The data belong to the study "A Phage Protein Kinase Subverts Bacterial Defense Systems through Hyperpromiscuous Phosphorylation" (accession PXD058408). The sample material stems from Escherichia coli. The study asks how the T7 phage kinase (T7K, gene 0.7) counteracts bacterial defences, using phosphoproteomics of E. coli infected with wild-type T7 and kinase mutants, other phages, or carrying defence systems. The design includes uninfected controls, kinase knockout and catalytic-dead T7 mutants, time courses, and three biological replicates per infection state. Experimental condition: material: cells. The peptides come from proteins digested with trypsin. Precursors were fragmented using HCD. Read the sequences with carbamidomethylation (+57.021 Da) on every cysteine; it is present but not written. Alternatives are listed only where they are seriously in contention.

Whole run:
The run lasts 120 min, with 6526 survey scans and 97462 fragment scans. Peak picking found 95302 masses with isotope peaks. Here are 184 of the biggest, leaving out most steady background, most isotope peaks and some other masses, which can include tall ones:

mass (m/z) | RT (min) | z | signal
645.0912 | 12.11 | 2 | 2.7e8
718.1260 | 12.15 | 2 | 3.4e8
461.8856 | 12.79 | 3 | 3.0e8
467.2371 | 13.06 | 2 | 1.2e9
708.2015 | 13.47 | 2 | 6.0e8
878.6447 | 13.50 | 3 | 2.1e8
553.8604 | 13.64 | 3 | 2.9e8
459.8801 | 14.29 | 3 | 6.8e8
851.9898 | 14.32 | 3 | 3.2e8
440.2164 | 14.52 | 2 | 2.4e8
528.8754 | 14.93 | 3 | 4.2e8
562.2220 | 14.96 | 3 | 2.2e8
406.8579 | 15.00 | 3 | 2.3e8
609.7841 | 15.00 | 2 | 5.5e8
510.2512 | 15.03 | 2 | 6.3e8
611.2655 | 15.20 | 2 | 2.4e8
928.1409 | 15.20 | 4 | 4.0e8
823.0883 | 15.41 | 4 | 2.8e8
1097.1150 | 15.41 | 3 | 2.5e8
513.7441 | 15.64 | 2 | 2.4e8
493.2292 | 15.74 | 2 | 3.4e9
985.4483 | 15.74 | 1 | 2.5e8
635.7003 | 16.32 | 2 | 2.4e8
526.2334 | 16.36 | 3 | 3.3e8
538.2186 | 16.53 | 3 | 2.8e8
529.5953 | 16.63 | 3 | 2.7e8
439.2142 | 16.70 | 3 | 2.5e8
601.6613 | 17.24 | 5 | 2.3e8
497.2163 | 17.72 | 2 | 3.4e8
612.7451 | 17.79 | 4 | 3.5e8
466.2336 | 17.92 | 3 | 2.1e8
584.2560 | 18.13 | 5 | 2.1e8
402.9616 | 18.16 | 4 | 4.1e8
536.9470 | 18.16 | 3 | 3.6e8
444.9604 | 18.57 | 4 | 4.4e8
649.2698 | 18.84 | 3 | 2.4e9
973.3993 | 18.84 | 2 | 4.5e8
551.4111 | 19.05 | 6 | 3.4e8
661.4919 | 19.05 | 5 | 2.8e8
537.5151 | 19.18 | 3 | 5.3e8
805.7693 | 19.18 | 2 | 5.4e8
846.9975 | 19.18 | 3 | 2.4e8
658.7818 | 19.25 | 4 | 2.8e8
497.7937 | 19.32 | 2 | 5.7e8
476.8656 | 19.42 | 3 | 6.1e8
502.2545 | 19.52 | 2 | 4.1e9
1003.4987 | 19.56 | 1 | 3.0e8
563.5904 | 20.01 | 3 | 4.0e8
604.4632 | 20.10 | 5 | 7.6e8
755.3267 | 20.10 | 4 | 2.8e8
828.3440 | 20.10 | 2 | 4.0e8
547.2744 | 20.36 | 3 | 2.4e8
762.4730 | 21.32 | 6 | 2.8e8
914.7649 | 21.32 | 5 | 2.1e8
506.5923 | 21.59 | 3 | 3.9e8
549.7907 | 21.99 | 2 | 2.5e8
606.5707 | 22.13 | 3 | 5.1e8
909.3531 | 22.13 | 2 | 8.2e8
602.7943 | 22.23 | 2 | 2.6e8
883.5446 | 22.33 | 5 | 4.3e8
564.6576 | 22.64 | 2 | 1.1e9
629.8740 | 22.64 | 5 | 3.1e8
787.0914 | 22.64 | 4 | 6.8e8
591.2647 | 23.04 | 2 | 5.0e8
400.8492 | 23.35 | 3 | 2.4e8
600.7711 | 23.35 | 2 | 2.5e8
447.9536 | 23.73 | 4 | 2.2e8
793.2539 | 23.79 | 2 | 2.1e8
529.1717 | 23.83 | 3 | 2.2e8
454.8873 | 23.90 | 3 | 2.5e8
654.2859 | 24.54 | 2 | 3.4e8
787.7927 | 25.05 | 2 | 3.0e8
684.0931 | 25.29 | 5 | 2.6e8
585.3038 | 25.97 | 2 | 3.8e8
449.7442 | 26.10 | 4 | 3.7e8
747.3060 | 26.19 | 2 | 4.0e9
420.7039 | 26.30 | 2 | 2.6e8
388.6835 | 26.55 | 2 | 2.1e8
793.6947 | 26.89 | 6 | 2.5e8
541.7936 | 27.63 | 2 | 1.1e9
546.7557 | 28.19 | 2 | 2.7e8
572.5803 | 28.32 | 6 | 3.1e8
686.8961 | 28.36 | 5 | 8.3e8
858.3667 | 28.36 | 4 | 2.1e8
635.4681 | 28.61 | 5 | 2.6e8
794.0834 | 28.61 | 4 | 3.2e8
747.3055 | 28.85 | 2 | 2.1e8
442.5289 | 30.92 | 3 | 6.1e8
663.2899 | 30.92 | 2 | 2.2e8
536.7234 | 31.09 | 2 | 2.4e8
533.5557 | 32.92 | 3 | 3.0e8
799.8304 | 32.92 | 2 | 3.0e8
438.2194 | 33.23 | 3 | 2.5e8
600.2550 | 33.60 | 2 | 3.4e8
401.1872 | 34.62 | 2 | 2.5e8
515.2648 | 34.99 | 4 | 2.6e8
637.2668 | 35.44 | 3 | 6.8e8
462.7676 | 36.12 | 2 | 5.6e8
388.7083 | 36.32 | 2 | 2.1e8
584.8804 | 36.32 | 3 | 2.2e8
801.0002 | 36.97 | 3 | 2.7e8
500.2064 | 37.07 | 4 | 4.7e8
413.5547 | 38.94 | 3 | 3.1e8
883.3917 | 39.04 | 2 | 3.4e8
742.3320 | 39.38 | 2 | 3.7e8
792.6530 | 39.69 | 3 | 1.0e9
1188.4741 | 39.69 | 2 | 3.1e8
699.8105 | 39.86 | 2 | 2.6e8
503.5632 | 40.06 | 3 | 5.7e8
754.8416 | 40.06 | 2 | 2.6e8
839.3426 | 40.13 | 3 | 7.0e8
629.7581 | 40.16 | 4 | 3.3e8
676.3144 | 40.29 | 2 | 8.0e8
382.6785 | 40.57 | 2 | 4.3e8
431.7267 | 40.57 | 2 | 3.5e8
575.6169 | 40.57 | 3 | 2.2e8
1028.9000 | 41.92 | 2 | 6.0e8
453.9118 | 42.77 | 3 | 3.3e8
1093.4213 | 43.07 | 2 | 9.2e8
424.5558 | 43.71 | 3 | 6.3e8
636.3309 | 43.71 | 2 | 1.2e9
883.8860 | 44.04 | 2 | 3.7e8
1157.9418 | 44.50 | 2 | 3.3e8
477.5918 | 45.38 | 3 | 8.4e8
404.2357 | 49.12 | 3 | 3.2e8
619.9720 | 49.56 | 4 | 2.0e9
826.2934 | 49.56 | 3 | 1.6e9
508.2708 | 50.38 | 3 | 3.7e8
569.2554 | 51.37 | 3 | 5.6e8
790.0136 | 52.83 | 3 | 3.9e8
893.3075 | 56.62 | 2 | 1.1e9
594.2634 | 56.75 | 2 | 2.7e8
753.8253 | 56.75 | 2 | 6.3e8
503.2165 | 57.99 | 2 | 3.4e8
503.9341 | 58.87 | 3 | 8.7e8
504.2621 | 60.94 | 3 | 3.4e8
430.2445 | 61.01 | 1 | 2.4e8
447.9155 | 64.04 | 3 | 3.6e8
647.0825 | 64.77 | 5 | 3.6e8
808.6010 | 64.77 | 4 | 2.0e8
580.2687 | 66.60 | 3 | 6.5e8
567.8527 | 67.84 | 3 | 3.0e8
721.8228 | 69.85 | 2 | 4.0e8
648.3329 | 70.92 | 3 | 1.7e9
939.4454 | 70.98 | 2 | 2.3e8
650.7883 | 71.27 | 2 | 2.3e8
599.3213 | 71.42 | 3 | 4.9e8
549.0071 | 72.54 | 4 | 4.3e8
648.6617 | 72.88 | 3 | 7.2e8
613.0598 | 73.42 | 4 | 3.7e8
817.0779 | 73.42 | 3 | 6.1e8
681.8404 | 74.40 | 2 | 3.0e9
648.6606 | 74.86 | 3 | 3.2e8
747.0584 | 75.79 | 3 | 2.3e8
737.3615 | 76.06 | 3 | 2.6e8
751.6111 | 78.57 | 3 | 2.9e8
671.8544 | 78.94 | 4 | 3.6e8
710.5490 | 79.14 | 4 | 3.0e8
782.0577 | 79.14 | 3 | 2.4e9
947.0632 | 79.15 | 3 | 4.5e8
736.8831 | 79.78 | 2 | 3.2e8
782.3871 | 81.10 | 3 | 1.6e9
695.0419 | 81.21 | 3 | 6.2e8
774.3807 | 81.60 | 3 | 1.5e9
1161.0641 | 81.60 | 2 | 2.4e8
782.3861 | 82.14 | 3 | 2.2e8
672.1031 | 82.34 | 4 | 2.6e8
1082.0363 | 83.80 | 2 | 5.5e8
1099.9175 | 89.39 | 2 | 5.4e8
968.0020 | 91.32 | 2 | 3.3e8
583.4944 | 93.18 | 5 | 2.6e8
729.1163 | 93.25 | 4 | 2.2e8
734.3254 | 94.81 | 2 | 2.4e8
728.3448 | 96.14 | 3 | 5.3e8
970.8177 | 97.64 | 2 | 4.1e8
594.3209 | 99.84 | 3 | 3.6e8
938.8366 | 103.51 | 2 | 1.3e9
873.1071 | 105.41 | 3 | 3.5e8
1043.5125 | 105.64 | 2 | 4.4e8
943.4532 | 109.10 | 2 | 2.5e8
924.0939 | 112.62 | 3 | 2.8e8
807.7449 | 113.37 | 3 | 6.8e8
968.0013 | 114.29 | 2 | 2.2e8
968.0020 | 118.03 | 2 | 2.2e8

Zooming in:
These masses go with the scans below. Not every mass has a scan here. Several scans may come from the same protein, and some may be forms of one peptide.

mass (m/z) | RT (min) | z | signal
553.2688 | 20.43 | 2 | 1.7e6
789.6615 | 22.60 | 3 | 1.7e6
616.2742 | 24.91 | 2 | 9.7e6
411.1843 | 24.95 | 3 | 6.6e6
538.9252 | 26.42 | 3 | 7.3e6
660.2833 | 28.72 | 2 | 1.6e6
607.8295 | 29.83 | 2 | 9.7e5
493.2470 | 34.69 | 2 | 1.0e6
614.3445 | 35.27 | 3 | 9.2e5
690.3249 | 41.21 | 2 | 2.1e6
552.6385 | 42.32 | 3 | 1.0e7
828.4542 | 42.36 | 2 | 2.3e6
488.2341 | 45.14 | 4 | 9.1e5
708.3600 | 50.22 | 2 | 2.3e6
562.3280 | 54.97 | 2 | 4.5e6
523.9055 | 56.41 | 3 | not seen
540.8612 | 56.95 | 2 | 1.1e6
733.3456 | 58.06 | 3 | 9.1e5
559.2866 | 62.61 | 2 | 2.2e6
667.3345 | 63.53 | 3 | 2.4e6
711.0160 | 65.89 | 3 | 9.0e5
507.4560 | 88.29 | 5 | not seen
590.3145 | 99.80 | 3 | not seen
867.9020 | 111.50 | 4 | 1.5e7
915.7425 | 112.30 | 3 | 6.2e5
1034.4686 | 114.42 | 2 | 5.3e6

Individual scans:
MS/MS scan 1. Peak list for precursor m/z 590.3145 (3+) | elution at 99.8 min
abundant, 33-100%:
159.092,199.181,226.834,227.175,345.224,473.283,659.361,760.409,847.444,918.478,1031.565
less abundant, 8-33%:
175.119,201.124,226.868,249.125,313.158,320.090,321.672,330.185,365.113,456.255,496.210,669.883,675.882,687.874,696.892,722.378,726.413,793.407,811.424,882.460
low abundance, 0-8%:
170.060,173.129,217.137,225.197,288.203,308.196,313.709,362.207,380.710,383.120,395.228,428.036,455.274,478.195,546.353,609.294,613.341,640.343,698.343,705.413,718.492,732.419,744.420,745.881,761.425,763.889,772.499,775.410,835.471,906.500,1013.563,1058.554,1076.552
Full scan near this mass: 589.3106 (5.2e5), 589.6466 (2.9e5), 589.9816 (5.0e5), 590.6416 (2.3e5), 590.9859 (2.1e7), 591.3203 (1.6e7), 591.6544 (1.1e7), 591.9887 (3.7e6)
Assigned peaks: 175.119 y1, 308.196 b3, 722.378 b6, 835.471 b7, 906.500 b8, 640.343 b11 2+
First choice: LPPEREIAEMLDVTR
Probability correct: 90%
Protein: Uxu operon transcriptional regulator (uxuR, P39161)

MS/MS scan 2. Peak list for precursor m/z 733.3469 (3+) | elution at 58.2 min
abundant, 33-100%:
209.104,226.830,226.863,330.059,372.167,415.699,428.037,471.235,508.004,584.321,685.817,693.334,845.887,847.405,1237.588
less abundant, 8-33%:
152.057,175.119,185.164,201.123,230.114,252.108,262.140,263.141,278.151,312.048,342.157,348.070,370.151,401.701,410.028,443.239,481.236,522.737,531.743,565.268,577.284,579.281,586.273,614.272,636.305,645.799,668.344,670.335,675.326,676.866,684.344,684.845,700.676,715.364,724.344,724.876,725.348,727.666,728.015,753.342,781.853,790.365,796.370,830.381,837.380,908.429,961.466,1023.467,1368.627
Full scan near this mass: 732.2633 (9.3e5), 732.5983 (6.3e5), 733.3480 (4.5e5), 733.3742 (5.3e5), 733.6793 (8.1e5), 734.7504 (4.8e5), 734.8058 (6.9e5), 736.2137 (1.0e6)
Assigned peaks: 278.151 y2, 908.429 y8, 1023.467 y9, 1237.588 y11, 1368.627 y12, 252.108 b2, 565.268 b5, 693.334 b6, 830.381 b7, 415.699 b7 2+, 531.743 b9 2+, 645.799 b11 2+, 753.342 b13 2+, 781.853 b14 2+, 845.887 b15 2+, 790.365 y7-NH3, 675.326 b6-H2O, 522.737 b9-H2O 2+, 579.281 b10-H2O 2+, 837.380 b15-NH3 2+, 727.666 precursor-NH3 3+, 370.151 int HMT
First choice: HNIEAQHMTIDTNGQMVMK
Probability correct: 99%
Protein: Uncharacterized protein YeaC (yeaC, P76231)

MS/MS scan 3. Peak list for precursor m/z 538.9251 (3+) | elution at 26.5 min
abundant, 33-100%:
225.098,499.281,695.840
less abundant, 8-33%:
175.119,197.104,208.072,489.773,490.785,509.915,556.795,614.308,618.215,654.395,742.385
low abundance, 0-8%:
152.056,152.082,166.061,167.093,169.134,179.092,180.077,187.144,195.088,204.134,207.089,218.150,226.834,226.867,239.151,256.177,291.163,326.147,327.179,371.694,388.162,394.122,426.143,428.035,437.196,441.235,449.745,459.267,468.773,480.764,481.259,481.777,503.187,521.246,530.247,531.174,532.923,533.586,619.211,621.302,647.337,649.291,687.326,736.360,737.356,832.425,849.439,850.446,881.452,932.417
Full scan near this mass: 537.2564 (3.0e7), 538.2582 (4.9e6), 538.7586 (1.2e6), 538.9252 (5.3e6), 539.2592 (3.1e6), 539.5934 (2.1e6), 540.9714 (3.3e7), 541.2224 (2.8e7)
Assigned peaks: 175.119 y1, 459.267 y4, 742.385 y7, 371.694 y7 2+, 449.745 y8 2+, 499.281 y9 2+, 556.795 y10 2+, 614.308 y11 2+, 695.840 y12 2+, 509.915 y13 3+, 225.098 b2, 388.162 b3, 503.187 b4, 618.215 b5, 437.196 b7 2+, 881.452 y8-NH3, 441.235 y8-NH3 2+, 687.326 y12-NH3 2+, 207.089 b2-H2O, 197.104 a2, 532.923 precursor-H2O 3+, 256.177 int VR, 394.122 int YDD
First choice: SHYDDVRPGEVGQR
Probability correct: 99%
Protein: Large ribosomal subunit assembly factor BipA (bipA, P0A3B3)

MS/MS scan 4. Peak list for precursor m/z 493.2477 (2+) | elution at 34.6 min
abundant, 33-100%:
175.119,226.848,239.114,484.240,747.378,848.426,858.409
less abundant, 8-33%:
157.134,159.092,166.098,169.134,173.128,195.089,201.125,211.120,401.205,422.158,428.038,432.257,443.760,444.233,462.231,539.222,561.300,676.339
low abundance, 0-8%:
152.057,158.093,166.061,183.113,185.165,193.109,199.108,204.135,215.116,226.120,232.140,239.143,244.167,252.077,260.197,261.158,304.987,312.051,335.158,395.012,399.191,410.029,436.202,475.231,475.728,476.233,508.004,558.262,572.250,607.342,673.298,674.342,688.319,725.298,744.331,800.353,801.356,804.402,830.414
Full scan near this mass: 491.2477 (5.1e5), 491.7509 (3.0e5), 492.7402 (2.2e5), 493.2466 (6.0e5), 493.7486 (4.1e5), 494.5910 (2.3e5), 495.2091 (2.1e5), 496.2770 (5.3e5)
Assigned peaks: 175.119 y1, 232.140 y2, 432.257 y4, 561.300 y5, 747.378 y6, 848.426 y7, 239.114 b2, 158.093 y1-NH3, 215.116 y2-NH3, 830.414 y7-H2O, 211.120 a2, 484.240 precursor-H2O 2+, 173.128 int SI-CO, 183.113 int SI-H2O, 201.125 int SI, 159.092 imm(W)
First choice: HTWESIGR
Probability correct: 99%
Protein: Dihydrofolate reductase (folA, P0ABQ4)

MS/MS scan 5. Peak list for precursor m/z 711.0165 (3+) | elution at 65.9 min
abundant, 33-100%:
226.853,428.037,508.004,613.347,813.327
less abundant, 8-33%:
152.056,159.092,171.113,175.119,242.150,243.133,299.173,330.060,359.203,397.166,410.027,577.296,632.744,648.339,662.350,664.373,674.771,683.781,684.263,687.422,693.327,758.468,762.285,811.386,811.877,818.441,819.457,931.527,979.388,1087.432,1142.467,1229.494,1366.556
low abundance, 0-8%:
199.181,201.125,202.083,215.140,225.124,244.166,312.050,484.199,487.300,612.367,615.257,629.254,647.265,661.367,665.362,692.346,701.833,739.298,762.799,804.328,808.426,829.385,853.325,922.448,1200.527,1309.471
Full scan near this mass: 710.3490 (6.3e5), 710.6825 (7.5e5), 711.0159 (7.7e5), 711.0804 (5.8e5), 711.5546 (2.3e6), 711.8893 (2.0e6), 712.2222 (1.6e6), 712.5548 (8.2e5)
Assigned peaks: 225.124 y5 2+, 577.296 y7, 648.339 y8, 818.441 y10, 931.527 y11, 1087.432 b9, 1200.527 b10
First choice: MTDQSHQCVIIGIAGASASGK
Probability correct: 90%
Protein: Uridine kinase (udk, P0A8F6)

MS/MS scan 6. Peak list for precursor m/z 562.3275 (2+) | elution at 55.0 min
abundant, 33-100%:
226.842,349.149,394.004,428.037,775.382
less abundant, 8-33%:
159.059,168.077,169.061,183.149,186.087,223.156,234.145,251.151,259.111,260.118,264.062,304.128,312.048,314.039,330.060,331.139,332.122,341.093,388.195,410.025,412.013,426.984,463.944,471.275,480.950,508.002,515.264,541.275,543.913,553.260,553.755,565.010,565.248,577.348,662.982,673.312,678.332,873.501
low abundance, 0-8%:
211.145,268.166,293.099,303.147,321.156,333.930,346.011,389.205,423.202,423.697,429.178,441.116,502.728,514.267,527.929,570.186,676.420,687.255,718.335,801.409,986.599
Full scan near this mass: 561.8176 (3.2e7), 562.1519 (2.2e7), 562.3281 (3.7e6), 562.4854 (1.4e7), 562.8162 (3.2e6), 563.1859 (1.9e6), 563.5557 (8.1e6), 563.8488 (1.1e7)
Assigned peaks: 234.145 y2, 873.501 y8, 986.599 y9, 251.151 b2, 577.348 b5, 676.420 b6, 223.156 a2
First choice: HINLVVVDSK
Probability correct: 90%

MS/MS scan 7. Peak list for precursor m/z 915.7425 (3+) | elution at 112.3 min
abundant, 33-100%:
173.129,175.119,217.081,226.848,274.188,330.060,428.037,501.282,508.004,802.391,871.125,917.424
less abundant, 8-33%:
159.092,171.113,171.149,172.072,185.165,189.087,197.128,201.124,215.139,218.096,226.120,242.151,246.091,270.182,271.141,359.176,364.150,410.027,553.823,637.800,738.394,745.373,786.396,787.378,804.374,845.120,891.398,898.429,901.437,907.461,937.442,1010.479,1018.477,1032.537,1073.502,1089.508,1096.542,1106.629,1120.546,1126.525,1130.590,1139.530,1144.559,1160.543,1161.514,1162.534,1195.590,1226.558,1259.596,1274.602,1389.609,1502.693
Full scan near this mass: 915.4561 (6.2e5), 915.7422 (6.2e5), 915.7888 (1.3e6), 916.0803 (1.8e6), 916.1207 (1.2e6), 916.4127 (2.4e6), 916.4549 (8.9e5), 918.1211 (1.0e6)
Assigned peaks: 175.119 y1, 274.188 y2, 804.374 y6, 891.398 y7, 1226.558 y10, 1389.609 y11, 1502.693 y12, 217.081 b2, 364.150 b3, 189.087 a2
First choice: SEFMTMTSGTGLLYSTFSHYDDVR
Probability correct: 90%
Protein: Large ribosomal subunit assembly factor BipA (bipA, P0A3B3)

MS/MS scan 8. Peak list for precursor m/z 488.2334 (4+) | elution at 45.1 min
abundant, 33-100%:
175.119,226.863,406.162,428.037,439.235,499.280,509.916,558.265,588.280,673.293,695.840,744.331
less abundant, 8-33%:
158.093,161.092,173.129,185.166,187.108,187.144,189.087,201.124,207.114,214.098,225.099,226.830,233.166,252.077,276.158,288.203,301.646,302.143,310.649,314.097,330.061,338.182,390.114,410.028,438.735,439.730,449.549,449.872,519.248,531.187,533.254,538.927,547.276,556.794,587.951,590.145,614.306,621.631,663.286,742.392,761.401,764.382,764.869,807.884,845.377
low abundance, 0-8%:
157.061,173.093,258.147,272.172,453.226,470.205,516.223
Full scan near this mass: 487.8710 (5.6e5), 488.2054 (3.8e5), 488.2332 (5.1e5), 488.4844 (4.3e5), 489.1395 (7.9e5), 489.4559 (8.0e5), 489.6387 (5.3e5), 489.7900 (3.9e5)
Compared with scan 3, the neutral mass is about 335.15 Da heavier. Recurring here: that scan's y1, y9 2+, y10 2+, y11 2+, y12 2+ and y13 3+.
Assigned peaks: 175.119 y1, 499.280 y9 2+, 556.794 y10 2+, 614.306 y11 2+, 695.840 y12 2+, 509.916 y13 3+, 807.884 y14 2+, 538.927 y14 3+, 587.951 y15 3+, 621.631 y16 3+, 189.087 b2, 158.093 y1-NH3, 673.293 b12-NH3 2+, 161.092 a2, 531.187 int HYDD, 588.280 y15 3+ M+1
First choice: STFSHYDDVRPGEVGQR
Probability correct: 99%
Protein: Large ribosomal subunit assembly factor BipA (bipA, P0A3B3)

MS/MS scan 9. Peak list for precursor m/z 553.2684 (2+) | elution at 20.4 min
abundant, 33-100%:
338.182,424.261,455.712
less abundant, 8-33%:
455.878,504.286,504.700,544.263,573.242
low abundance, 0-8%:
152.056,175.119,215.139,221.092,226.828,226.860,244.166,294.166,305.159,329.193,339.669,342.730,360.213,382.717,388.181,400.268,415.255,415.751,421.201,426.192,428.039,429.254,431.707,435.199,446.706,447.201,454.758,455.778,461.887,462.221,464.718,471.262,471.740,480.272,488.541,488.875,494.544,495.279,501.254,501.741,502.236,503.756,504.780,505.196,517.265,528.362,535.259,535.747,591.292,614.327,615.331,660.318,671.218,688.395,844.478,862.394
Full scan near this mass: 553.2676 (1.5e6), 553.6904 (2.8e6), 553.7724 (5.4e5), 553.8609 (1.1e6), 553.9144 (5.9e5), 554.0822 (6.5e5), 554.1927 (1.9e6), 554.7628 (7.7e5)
Assigned peaks: none made
First choice: no reliable match

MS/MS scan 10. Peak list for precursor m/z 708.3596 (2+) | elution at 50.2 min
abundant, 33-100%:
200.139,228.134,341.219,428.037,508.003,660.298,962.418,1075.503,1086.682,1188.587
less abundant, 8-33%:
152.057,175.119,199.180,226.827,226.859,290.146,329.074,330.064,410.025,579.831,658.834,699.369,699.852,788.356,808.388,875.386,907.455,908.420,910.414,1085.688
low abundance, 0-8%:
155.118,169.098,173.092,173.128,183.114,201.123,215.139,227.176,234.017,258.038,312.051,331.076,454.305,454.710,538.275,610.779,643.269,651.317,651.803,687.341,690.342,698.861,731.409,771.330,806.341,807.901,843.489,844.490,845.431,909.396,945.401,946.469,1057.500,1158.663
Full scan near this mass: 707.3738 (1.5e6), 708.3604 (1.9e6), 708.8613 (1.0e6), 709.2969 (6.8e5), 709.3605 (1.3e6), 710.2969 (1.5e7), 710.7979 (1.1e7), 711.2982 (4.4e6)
Assigned peaks: 175.119 y1, 290.146 y2, 660.298 y6, 788.356 y7, 875.386 y8, 962.418 y9, 1075.503 y10, 1188.587 y11, 228.134 b2, 341.219 b3, 454.305 b4, 643.269 y6-NH3, 771.330 y7-NH3, 1057.500 y10-H2O, 200.139 a2, 699.852 precursor-NH3 2+, 173.128 int LS-CO, 183.114 int LS-H2O, 199.180 int II-CO, 201.123 int LS, 227.176 int II
First choice: NIILSSQPGTDDR
Probability correct: 99%
Protein: Dihydrofolate reductase (folA, P0ABQ4)

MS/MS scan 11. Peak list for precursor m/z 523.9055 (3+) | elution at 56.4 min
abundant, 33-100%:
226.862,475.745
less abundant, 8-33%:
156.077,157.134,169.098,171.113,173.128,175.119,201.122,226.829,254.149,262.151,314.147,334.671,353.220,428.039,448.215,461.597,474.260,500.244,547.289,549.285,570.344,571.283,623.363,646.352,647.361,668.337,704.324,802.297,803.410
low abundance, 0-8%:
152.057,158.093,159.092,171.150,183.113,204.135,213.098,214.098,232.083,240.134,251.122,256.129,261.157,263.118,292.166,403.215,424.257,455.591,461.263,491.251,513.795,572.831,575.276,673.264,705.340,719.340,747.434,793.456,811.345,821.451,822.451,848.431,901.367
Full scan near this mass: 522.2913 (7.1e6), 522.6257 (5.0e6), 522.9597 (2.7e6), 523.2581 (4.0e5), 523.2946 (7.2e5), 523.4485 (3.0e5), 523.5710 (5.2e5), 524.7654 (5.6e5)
Assigned peaks: none made
First choice: unidentified

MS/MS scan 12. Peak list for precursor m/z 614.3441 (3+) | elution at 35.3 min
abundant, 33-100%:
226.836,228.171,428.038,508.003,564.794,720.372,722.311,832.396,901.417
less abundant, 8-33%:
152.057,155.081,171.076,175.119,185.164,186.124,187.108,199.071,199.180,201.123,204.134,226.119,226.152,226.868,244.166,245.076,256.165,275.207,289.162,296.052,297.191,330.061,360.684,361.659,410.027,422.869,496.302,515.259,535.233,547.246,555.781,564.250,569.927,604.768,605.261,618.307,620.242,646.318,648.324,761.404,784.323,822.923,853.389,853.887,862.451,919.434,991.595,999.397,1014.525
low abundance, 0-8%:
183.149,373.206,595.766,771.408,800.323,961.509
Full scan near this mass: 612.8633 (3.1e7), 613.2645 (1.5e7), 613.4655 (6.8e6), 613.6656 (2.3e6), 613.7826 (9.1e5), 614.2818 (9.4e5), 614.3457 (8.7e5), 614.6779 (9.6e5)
Assigned peaks: 204.134 y2, 535.233 y5, 648.324 y6, 761.404 y7, 862.451 y8, 186.124 b2, 187.108 y2-NH3
First choice: GKVKPNQQVTIIDSEGK
Probability correct: 90%
Protein: Large ribosomal subunit assembly factor BipA (bipA, P0A3B3)

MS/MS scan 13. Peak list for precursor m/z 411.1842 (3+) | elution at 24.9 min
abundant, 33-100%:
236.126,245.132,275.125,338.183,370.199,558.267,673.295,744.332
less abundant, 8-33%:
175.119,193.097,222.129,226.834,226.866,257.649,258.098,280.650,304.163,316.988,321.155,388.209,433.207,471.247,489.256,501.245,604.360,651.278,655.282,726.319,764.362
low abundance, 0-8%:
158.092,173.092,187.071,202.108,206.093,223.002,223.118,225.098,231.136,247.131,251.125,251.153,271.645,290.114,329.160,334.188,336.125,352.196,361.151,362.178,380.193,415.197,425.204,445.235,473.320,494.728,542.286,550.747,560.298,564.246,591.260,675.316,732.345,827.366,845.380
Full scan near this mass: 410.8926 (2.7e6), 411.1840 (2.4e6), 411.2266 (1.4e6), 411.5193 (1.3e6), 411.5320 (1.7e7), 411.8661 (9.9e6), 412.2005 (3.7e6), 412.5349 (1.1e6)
Assigned peaks: 175.119 y1, 304.163 y2, 433.207 y3, 564.246 y4, 651.278 y5, 764.362 y6, 494.728 y8 2+, 158.092 y1-NH3, 415.197 y3-H2O
First choice: DQSHLSMEER
Probability correct: 90%
Protein: Uridine kinase (udk, P0A8F6)
Probable co-eluting peptide: HHITADGYYR, charge 3, m/z 411.53; its peaks: 275.125 b2, 338.183 y2, 388.209 b3, 489.256 b4, 501.245 y3, 558.267 y4, 560.298 b5, 673.295 y5, 732.345 b7, 744.332 y6, 845.380 y7

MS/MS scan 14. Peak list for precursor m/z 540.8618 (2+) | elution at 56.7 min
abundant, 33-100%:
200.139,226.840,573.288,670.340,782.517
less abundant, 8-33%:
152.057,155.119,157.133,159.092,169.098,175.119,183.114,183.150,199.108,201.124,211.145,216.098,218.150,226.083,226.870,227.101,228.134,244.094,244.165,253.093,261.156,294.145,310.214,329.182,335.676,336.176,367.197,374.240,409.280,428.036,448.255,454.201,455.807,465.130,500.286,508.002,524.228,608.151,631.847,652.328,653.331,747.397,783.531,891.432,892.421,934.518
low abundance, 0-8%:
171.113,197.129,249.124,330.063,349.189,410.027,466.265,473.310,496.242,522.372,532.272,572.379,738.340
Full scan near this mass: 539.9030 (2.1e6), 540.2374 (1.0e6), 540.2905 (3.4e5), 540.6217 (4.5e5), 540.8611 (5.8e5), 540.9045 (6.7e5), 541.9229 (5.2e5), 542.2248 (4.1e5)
Assigned peaks: 261.156 y2, 374.240 y3, 473.310 y4, 572.379 y5, 782.517 y7, 455.807 y8 2+, 171.113 b2
First choice: GLKPIVVINK
Probability correct: 85%
Protein: Large ribosomal subunit assembly factor BipA (bipA, P0A3B3)

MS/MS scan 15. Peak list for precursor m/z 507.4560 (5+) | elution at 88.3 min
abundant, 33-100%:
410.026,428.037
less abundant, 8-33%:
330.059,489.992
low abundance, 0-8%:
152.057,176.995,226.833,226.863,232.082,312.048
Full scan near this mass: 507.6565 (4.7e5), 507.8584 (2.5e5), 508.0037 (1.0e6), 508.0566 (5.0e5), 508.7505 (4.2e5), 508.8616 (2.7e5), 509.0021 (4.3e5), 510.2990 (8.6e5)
Assigned peaks: none made
First choice: TNYDHPSAMDHSLLLEHLQALK
Probability correct: 60%
Protein: Uridine kinase (udk, P0A8F6), if the peptide is right

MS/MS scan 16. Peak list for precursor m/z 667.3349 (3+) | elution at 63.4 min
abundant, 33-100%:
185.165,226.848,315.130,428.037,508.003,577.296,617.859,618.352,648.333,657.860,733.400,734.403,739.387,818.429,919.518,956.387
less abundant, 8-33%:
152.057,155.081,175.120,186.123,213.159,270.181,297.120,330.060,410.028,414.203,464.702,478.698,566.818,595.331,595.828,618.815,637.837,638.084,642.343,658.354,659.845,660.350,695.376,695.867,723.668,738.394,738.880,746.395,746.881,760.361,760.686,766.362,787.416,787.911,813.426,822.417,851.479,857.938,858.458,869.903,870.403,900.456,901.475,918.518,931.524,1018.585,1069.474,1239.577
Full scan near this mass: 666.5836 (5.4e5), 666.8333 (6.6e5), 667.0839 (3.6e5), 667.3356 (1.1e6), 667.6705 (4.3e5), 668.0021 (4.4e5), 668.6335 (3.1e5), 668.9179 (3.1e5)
Compared with scan 5, this peptide measures about 131.04 Da lighter. Shared peaks include that scan's y7, y8, y10 and y11. Moved by the same mass: that scan's b9 to 956.387 (b8 here), b10 to 1069.474 (b9 here).
Assigned peaks: 577.296 y7, 648.333 y8, 818.429 y10, 931.524 y11, 956.387 b8, 478.698 b8 2+, 1069.474 b9, 1239.577 b11, 186.123 y2-H2O
First choice: TDQSHQCVIIGIAGASASGK
Probability correct: 90%
Protein: Uridine kinase (udk, P0A8F6)

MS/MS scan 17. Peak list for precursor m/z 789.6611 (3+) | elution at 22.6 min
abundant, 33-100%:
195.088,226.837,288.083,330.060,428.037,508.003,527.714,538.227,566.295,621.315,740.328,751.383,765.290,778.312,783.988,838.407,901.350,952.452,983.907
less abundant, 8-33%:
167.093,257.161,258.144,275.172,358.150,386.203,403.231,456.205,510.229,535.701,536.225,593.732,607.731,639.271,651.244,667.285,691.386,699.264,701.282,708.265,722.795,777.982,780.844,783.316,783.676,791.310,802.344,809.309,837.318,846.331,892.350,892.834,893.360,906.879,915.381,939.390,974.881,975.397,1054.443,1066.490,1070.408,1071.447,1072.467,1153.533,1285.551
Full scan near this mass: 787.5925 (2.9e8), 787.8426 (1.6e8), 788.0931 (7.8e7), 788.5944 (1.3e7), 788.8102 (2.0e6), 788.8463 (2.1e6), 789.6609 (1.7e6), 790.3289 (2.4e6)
Assigned peaks: 275.172 y2, 403.231 y3, 566.295 y4, 751.383 y6, 838.407 y7, 952.452 y8, 1066.490 y9, 1153.533 y10, 783.316 y13 2+, 915.381 y15 2+, 983.907 y16 2+, 288.083 b3, 538.227 b5, 639.271 b6, 802.344 b7, 939.390 b8, 1054.443 b9, 527.714 b9 2+, 607.731 b10 2+, 651.244 b11 2+, 708.265 b12 2+, 765.290 b13 2+, 837.318 b15 2+, 901.350 b16 2+, 257.161 y2-H2O, 258.144 y2-NH3, 386.203 y3-NH3, 906.879 y15-NH3 2+, 975.397 y16-NH3 2+, 699.264 b12-H2O 2+, 892.350 b16-H2O 2+, 892.834 b16-NH3 2+, 510.229 a5, 783.988 precursor-NH3 3+
First choice: GDDLHTYHDCSNNSGQYQQK
Probability correct: 99%

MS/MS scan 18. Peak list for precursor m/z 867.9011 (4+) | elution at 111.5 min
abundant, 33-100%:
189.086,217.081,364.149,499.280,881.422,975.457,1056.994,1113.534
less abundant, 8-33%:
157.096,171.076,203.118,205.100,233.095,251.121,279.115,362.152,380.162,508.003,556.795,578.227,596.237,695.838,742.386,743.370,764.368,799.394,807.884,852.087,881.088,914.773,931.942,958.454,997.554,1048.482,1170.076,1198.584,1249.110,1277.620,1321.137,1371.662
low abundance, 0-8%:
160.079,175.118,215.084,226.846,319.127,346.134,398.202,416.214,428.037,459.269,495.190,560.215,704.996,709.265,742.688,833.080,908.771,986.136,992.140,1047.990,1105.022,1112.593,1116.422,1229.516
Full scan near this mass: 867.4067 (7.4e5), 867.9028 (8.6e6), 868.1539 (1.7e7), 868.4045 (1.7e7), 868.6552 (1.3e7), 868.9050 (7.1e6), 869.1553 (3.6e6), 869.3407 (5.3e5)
Relative to scan 7, this peptide measures about 723.37 Da heavier. The peaks in common include that scan's b2, b3 and y1. Shifted by that mass: that scan's y2 to 997.554 (y9 here).
Assigned peaks: 175.118 y1, 459.269 y4, 742.386 y7, 997.554 y9, 499.280 y9 2+, 1112.593 y10, 556.795 y10 2+, 695.838 y12 2+, 764.368 y13 2+, 807.884 y14 2+, 881.422 y15 2+, 931.942 y16 2+, 975.457 y17 2+, 1056.994 y18 2+, 704.996 y18 3+, 1113.534 y19 2+, 742.688 y19 3+, 1170.076 y20 2+, 1198.584 y21 2+, 799.394 y21 3+, 1249.110 y22 2+, 833.080 y22 3+, 1277.620 y23 2+, 852.087 y23 3+, 1321.137 y24 2+, 881.088 y24 3+, 1371.662 y25 2+, 914.773 y25 3+, 958.454 y26 3+, 992.140 y27 3+, 217.081 b2, 364.149 b3, 495.190 b4, 596.237 b5, 1047.990 y18-H2O 2+, 1048.482 y18-NH3 2+, 1105.022 y19-NH3 2+, 578.227 b5-H2O, 709.265 b6-H2O, 189.086 a2, 157.096 int VG, 205.100 int MT-CO, 215.084 int MT-H2O, 233.095 int MT, 251.121 int FM-CO, 279.115 int FM, 362.152 int FMT-H2O, 380.162 int FMT
First choice: SEFMTMTSGTGLLYSTFSHYDDVRPGEVGQR
Probability correct: 99%
Protein: Large ribosomal subunit assembly factor BipA (bipA, P0A3B3)

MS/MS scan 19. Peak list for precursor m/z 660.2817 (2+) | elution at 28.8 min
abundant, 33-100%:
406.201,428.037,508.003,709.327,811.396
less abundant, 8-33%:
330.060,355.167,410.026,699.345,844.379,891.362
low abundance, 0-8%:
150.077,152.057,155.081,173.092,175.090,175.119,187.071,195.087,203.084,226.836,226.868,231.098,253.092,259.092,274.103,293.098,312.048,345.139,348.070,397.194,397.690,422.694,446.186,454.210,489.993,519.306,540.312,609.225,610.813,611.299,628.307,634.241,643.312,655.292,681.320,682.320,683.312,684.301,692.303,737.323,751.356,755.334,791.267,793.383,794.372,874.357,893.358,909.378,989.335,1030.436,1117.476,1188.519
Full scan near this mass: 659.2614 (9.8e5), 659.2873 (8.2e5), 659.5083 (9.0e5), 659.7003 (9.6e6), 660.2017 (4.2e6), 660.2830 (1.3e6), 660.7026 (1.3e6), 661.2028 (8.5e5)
Assigned peaks: 175.119 y1, 634.241 y5, 844.379 y7, 422.694 y7 2+, 1030.436 y9, 1117.476 y10, 1188.519 y11, 203.084 b2, 175.090 a2
First choice: MASGEPLNDDDR
Probability correct: 90%
Protein: Thermoresistant gluconokinase (gntK, P46859)

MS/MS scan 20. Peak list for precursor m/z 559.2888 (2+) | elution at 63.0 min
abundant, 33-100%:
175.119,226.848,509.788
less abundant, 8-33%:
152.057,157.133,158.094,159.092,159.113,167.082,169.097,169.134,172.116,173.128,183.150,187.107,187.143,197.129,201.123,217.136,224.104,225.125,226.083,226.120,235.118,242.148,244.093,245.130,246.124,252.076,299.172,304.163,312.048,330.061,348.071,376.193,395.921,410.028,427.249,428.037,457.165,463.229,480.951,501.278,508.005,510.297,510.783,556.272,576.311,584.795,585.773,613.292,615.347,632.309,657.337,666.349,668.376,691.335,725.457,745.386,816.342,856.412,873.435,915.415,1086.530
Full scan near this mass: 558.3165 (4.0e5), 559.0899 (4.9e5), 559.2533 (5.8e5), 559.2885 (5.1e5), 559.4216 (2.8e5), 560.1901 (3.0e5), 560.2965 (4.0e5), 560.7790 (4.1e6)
Assigned peaks: 175.119 y1, 304.163 y2, 632.309 y5, 745.386 y6, 873.435 y7, 245.130 b2, 158.094 y1-NH3, 856.412 y7-NH3, 217.136 a2
First choice: MLQLNVDER
Probability correct: 99%
Protein: UPF0227 protein YcfP (ycfP, P0A8E3)

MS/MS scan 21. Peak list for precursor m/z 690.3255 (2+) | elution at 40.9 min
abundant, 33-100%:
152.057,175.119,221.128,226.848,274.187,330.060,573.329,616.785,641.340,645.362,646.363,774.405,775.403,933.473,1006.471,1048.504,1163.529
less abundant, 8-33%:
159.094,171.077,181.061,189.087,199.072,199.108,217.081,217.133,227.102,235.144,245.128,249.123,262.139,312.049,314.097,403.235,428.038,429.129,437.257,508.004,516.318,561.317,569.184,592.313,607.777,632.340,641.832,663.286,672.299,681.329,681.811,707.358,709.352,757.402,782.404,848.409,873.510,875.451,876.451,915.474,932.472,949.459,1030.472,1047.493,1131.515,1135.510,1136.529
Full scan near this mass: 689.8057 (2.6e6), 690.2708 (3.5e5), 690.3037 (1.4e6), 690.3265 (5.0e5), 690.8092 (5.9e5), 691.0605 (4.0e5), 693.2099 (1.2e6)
Assigned peaks: 262.139 y2, 1006.471 y9, 1135.510 y10, 616.785 y11 2+, 245.128 b2, 607.777 y11-H2O 2+, 217.133 a2, 681.811 precursor-NH3 2+
First choice: FPEGTSEEQIDK
Probability correct: 90%
Protein: Uncharacterized protein YggL (yggL, P38521)

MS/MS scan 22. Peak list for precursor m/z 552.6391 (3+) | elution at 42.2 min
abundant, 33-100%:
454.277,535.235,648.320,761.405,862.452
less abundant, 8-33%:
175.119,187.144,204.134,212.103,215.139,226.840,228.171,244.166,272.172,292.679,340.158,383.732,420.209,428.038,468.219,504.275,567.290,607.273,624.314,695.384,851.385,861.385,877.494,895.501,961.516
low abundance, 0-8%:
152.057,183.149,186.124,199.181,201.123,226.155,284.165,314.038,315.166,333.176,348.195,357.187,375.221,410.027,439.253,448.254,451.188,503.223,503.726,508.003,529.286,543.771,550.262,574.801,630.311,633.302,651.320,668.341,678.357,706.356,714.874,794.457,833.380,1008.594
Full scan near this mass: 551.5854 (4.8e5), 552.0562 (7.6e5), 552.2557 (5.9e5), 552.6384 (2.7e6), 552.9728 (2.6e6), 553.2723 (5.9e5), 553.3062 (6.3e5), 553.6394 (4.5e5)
Against scan 12, this peptide measures about 185.12 Da lighter. Recurring here: that scan's y2, y5, y6, y7 and y8.
Assigned peaks: 204.134 y2, 333.176 y3, 420.209 y4, 535.235 y5, 648.320 y6, 761.405 y7, 862.452 y8, 961.516 y9, 714.874 y13 2+, 228.171 b2, 284.165 b5 2+, 695.384 b6, 348.195 b6 2+, 794.457 b7, 895.501 b8, 448.254 b8 2+, 186.124 y2-H2O, 315.166 y3-H2O, 630.311 y6-H2O, 706.356 y13-NH3 2+, 678.357 b6-NH3, 877.494 b8-H2O, 439.253 b8-H2O 2+, 187.144 int TI-CO, 201.123 int VT, 212.103 int PN, 215.139 int TI, 226.155 int KP, 468.219 int PNQQ, 567.290 int PNQQV, 668.341 int PNQQVT
First choice: VKPNQQVTIIDSEGK
Probability correct: 99%
Protein: Large ribosomal subunit assembly factor BipA (bipA, P0A3B3)

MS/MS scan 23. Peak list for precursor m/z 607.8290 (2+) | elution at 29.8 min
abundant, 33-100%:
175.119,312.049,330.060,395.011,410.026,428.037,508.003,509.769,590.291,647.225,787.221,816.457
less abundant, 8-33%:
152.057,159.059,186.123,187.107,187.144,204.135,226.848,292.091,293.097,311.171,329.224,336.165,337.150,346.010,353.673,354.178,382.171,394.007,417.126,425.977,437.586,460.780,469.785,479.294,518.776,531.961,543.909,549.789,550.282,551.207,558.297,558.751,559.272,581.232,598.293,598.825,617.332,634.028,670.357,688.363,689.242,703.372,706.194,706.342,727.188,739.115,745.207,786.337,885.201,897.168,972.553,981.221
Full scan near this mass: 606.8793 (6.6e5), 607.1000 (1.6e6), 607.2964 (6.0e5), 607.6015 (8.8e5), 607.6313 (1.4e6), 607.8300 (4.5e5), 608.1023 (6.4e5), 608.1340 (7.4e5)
Assigned peaks: 204.135 y2, 590.291 y6, 703.372 y7, 816.457 y8, 972.553 y10, 186.123 y2-H2O, 187.107 y2-NH3, 382.171 b4-NH3, 598.825 precursor-H2O 2+
First choice: QNGVLISNGQGK
Probability correct: 90%
Protein: Large ribosomal subunit assembly factor BipA (bipA, P0A3B3)

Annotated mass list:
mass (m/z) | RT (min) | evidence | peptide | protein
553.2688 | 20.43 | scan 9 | not assigned | -
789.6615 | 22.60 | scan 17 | GDDLHTYHDCSNNSGQYQQK | -
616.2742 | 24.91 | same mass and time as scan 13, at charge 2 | DQSHLSMEER | udk
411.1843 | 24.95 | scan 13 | DQSHLSMEER | udk
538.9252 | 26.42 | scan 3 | SHYDDVRPGEVGQR | bipA
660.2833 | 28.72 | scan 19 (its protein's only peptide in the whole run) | MASGEPLNDDDR | gntK (rests on one peptide)
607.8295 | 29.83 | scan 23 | QNGVLISNGQGK | bipA
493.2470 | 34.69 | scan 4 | HTWESIGR | folA
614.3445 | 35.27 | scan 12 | GKVKPNQQVTIIDSEGK | bipA
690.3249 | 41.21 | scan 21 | FPEGTSEEQIDK | yggL
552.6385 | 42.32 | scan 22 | VKPNQQVTIIDSEGK | bipA
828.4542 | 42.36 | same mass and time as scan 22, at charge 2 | VKPNQQVTIIDSEGK | bipA
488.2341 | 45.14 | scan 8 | STFSHYDDVRPGEVGQR | bipA
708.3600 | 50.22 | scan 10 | NIILSSQPGTDDR | folA
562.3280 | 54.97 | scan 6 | HINLVVVDSK | -
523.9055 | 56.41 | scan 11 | not assigned | -
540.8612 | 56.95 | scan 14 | GLKPIVVINK | bipA
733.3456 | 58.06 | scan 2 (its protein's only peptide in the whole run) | HNIEAQHMTIDTNGQMVMK | yeaC (rests on one peptide)
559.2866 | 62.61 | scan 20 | MLQLNVDER | ycfP
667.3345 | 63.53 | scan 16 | TDQSHQCVIIGIAGASASGK | udk
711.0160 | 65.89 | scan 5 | MTDQSHQCVIIGIAGASASGK | udk
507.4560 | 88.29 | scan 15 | TNYDHPSAMDHSLLLEHLQALK (uncertain) | udk, if the peptide is right
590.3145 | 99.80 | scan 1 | LPPEREIAEMLDVTR | uxuR
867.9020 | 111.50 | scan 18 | SEFMTMTSGTGLLYSTFSHYDDVRPGEVGQR | bipA
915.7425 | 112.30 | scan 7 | SEFMTMTSGTGLLYSTFSHYDDVR | bipA
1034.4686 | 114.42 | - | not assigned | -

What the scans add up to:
- Scans 3, 7, 8, 12, 14, 18, 22 and 23: 8 peptides of Large ribosomal subunit assembly factor BipA (bipA, P0A3B3). These scans cover residues 120-129, 229-245 and 453-495 of its 607 residues.
- Scans 4 and 10: 2 peptides of Dihydrofolate reductase (folA, P0ABQ4). These scans cover residues 45-52 and 59-71 of its 159 residues.
- Scans 5, 13 and 16: 3 peptides of Uridine kinase (udk, P0A8F6). These scans cover residues 1-21 and 52-61 of its 213 residues. Scan 15 may belong here too.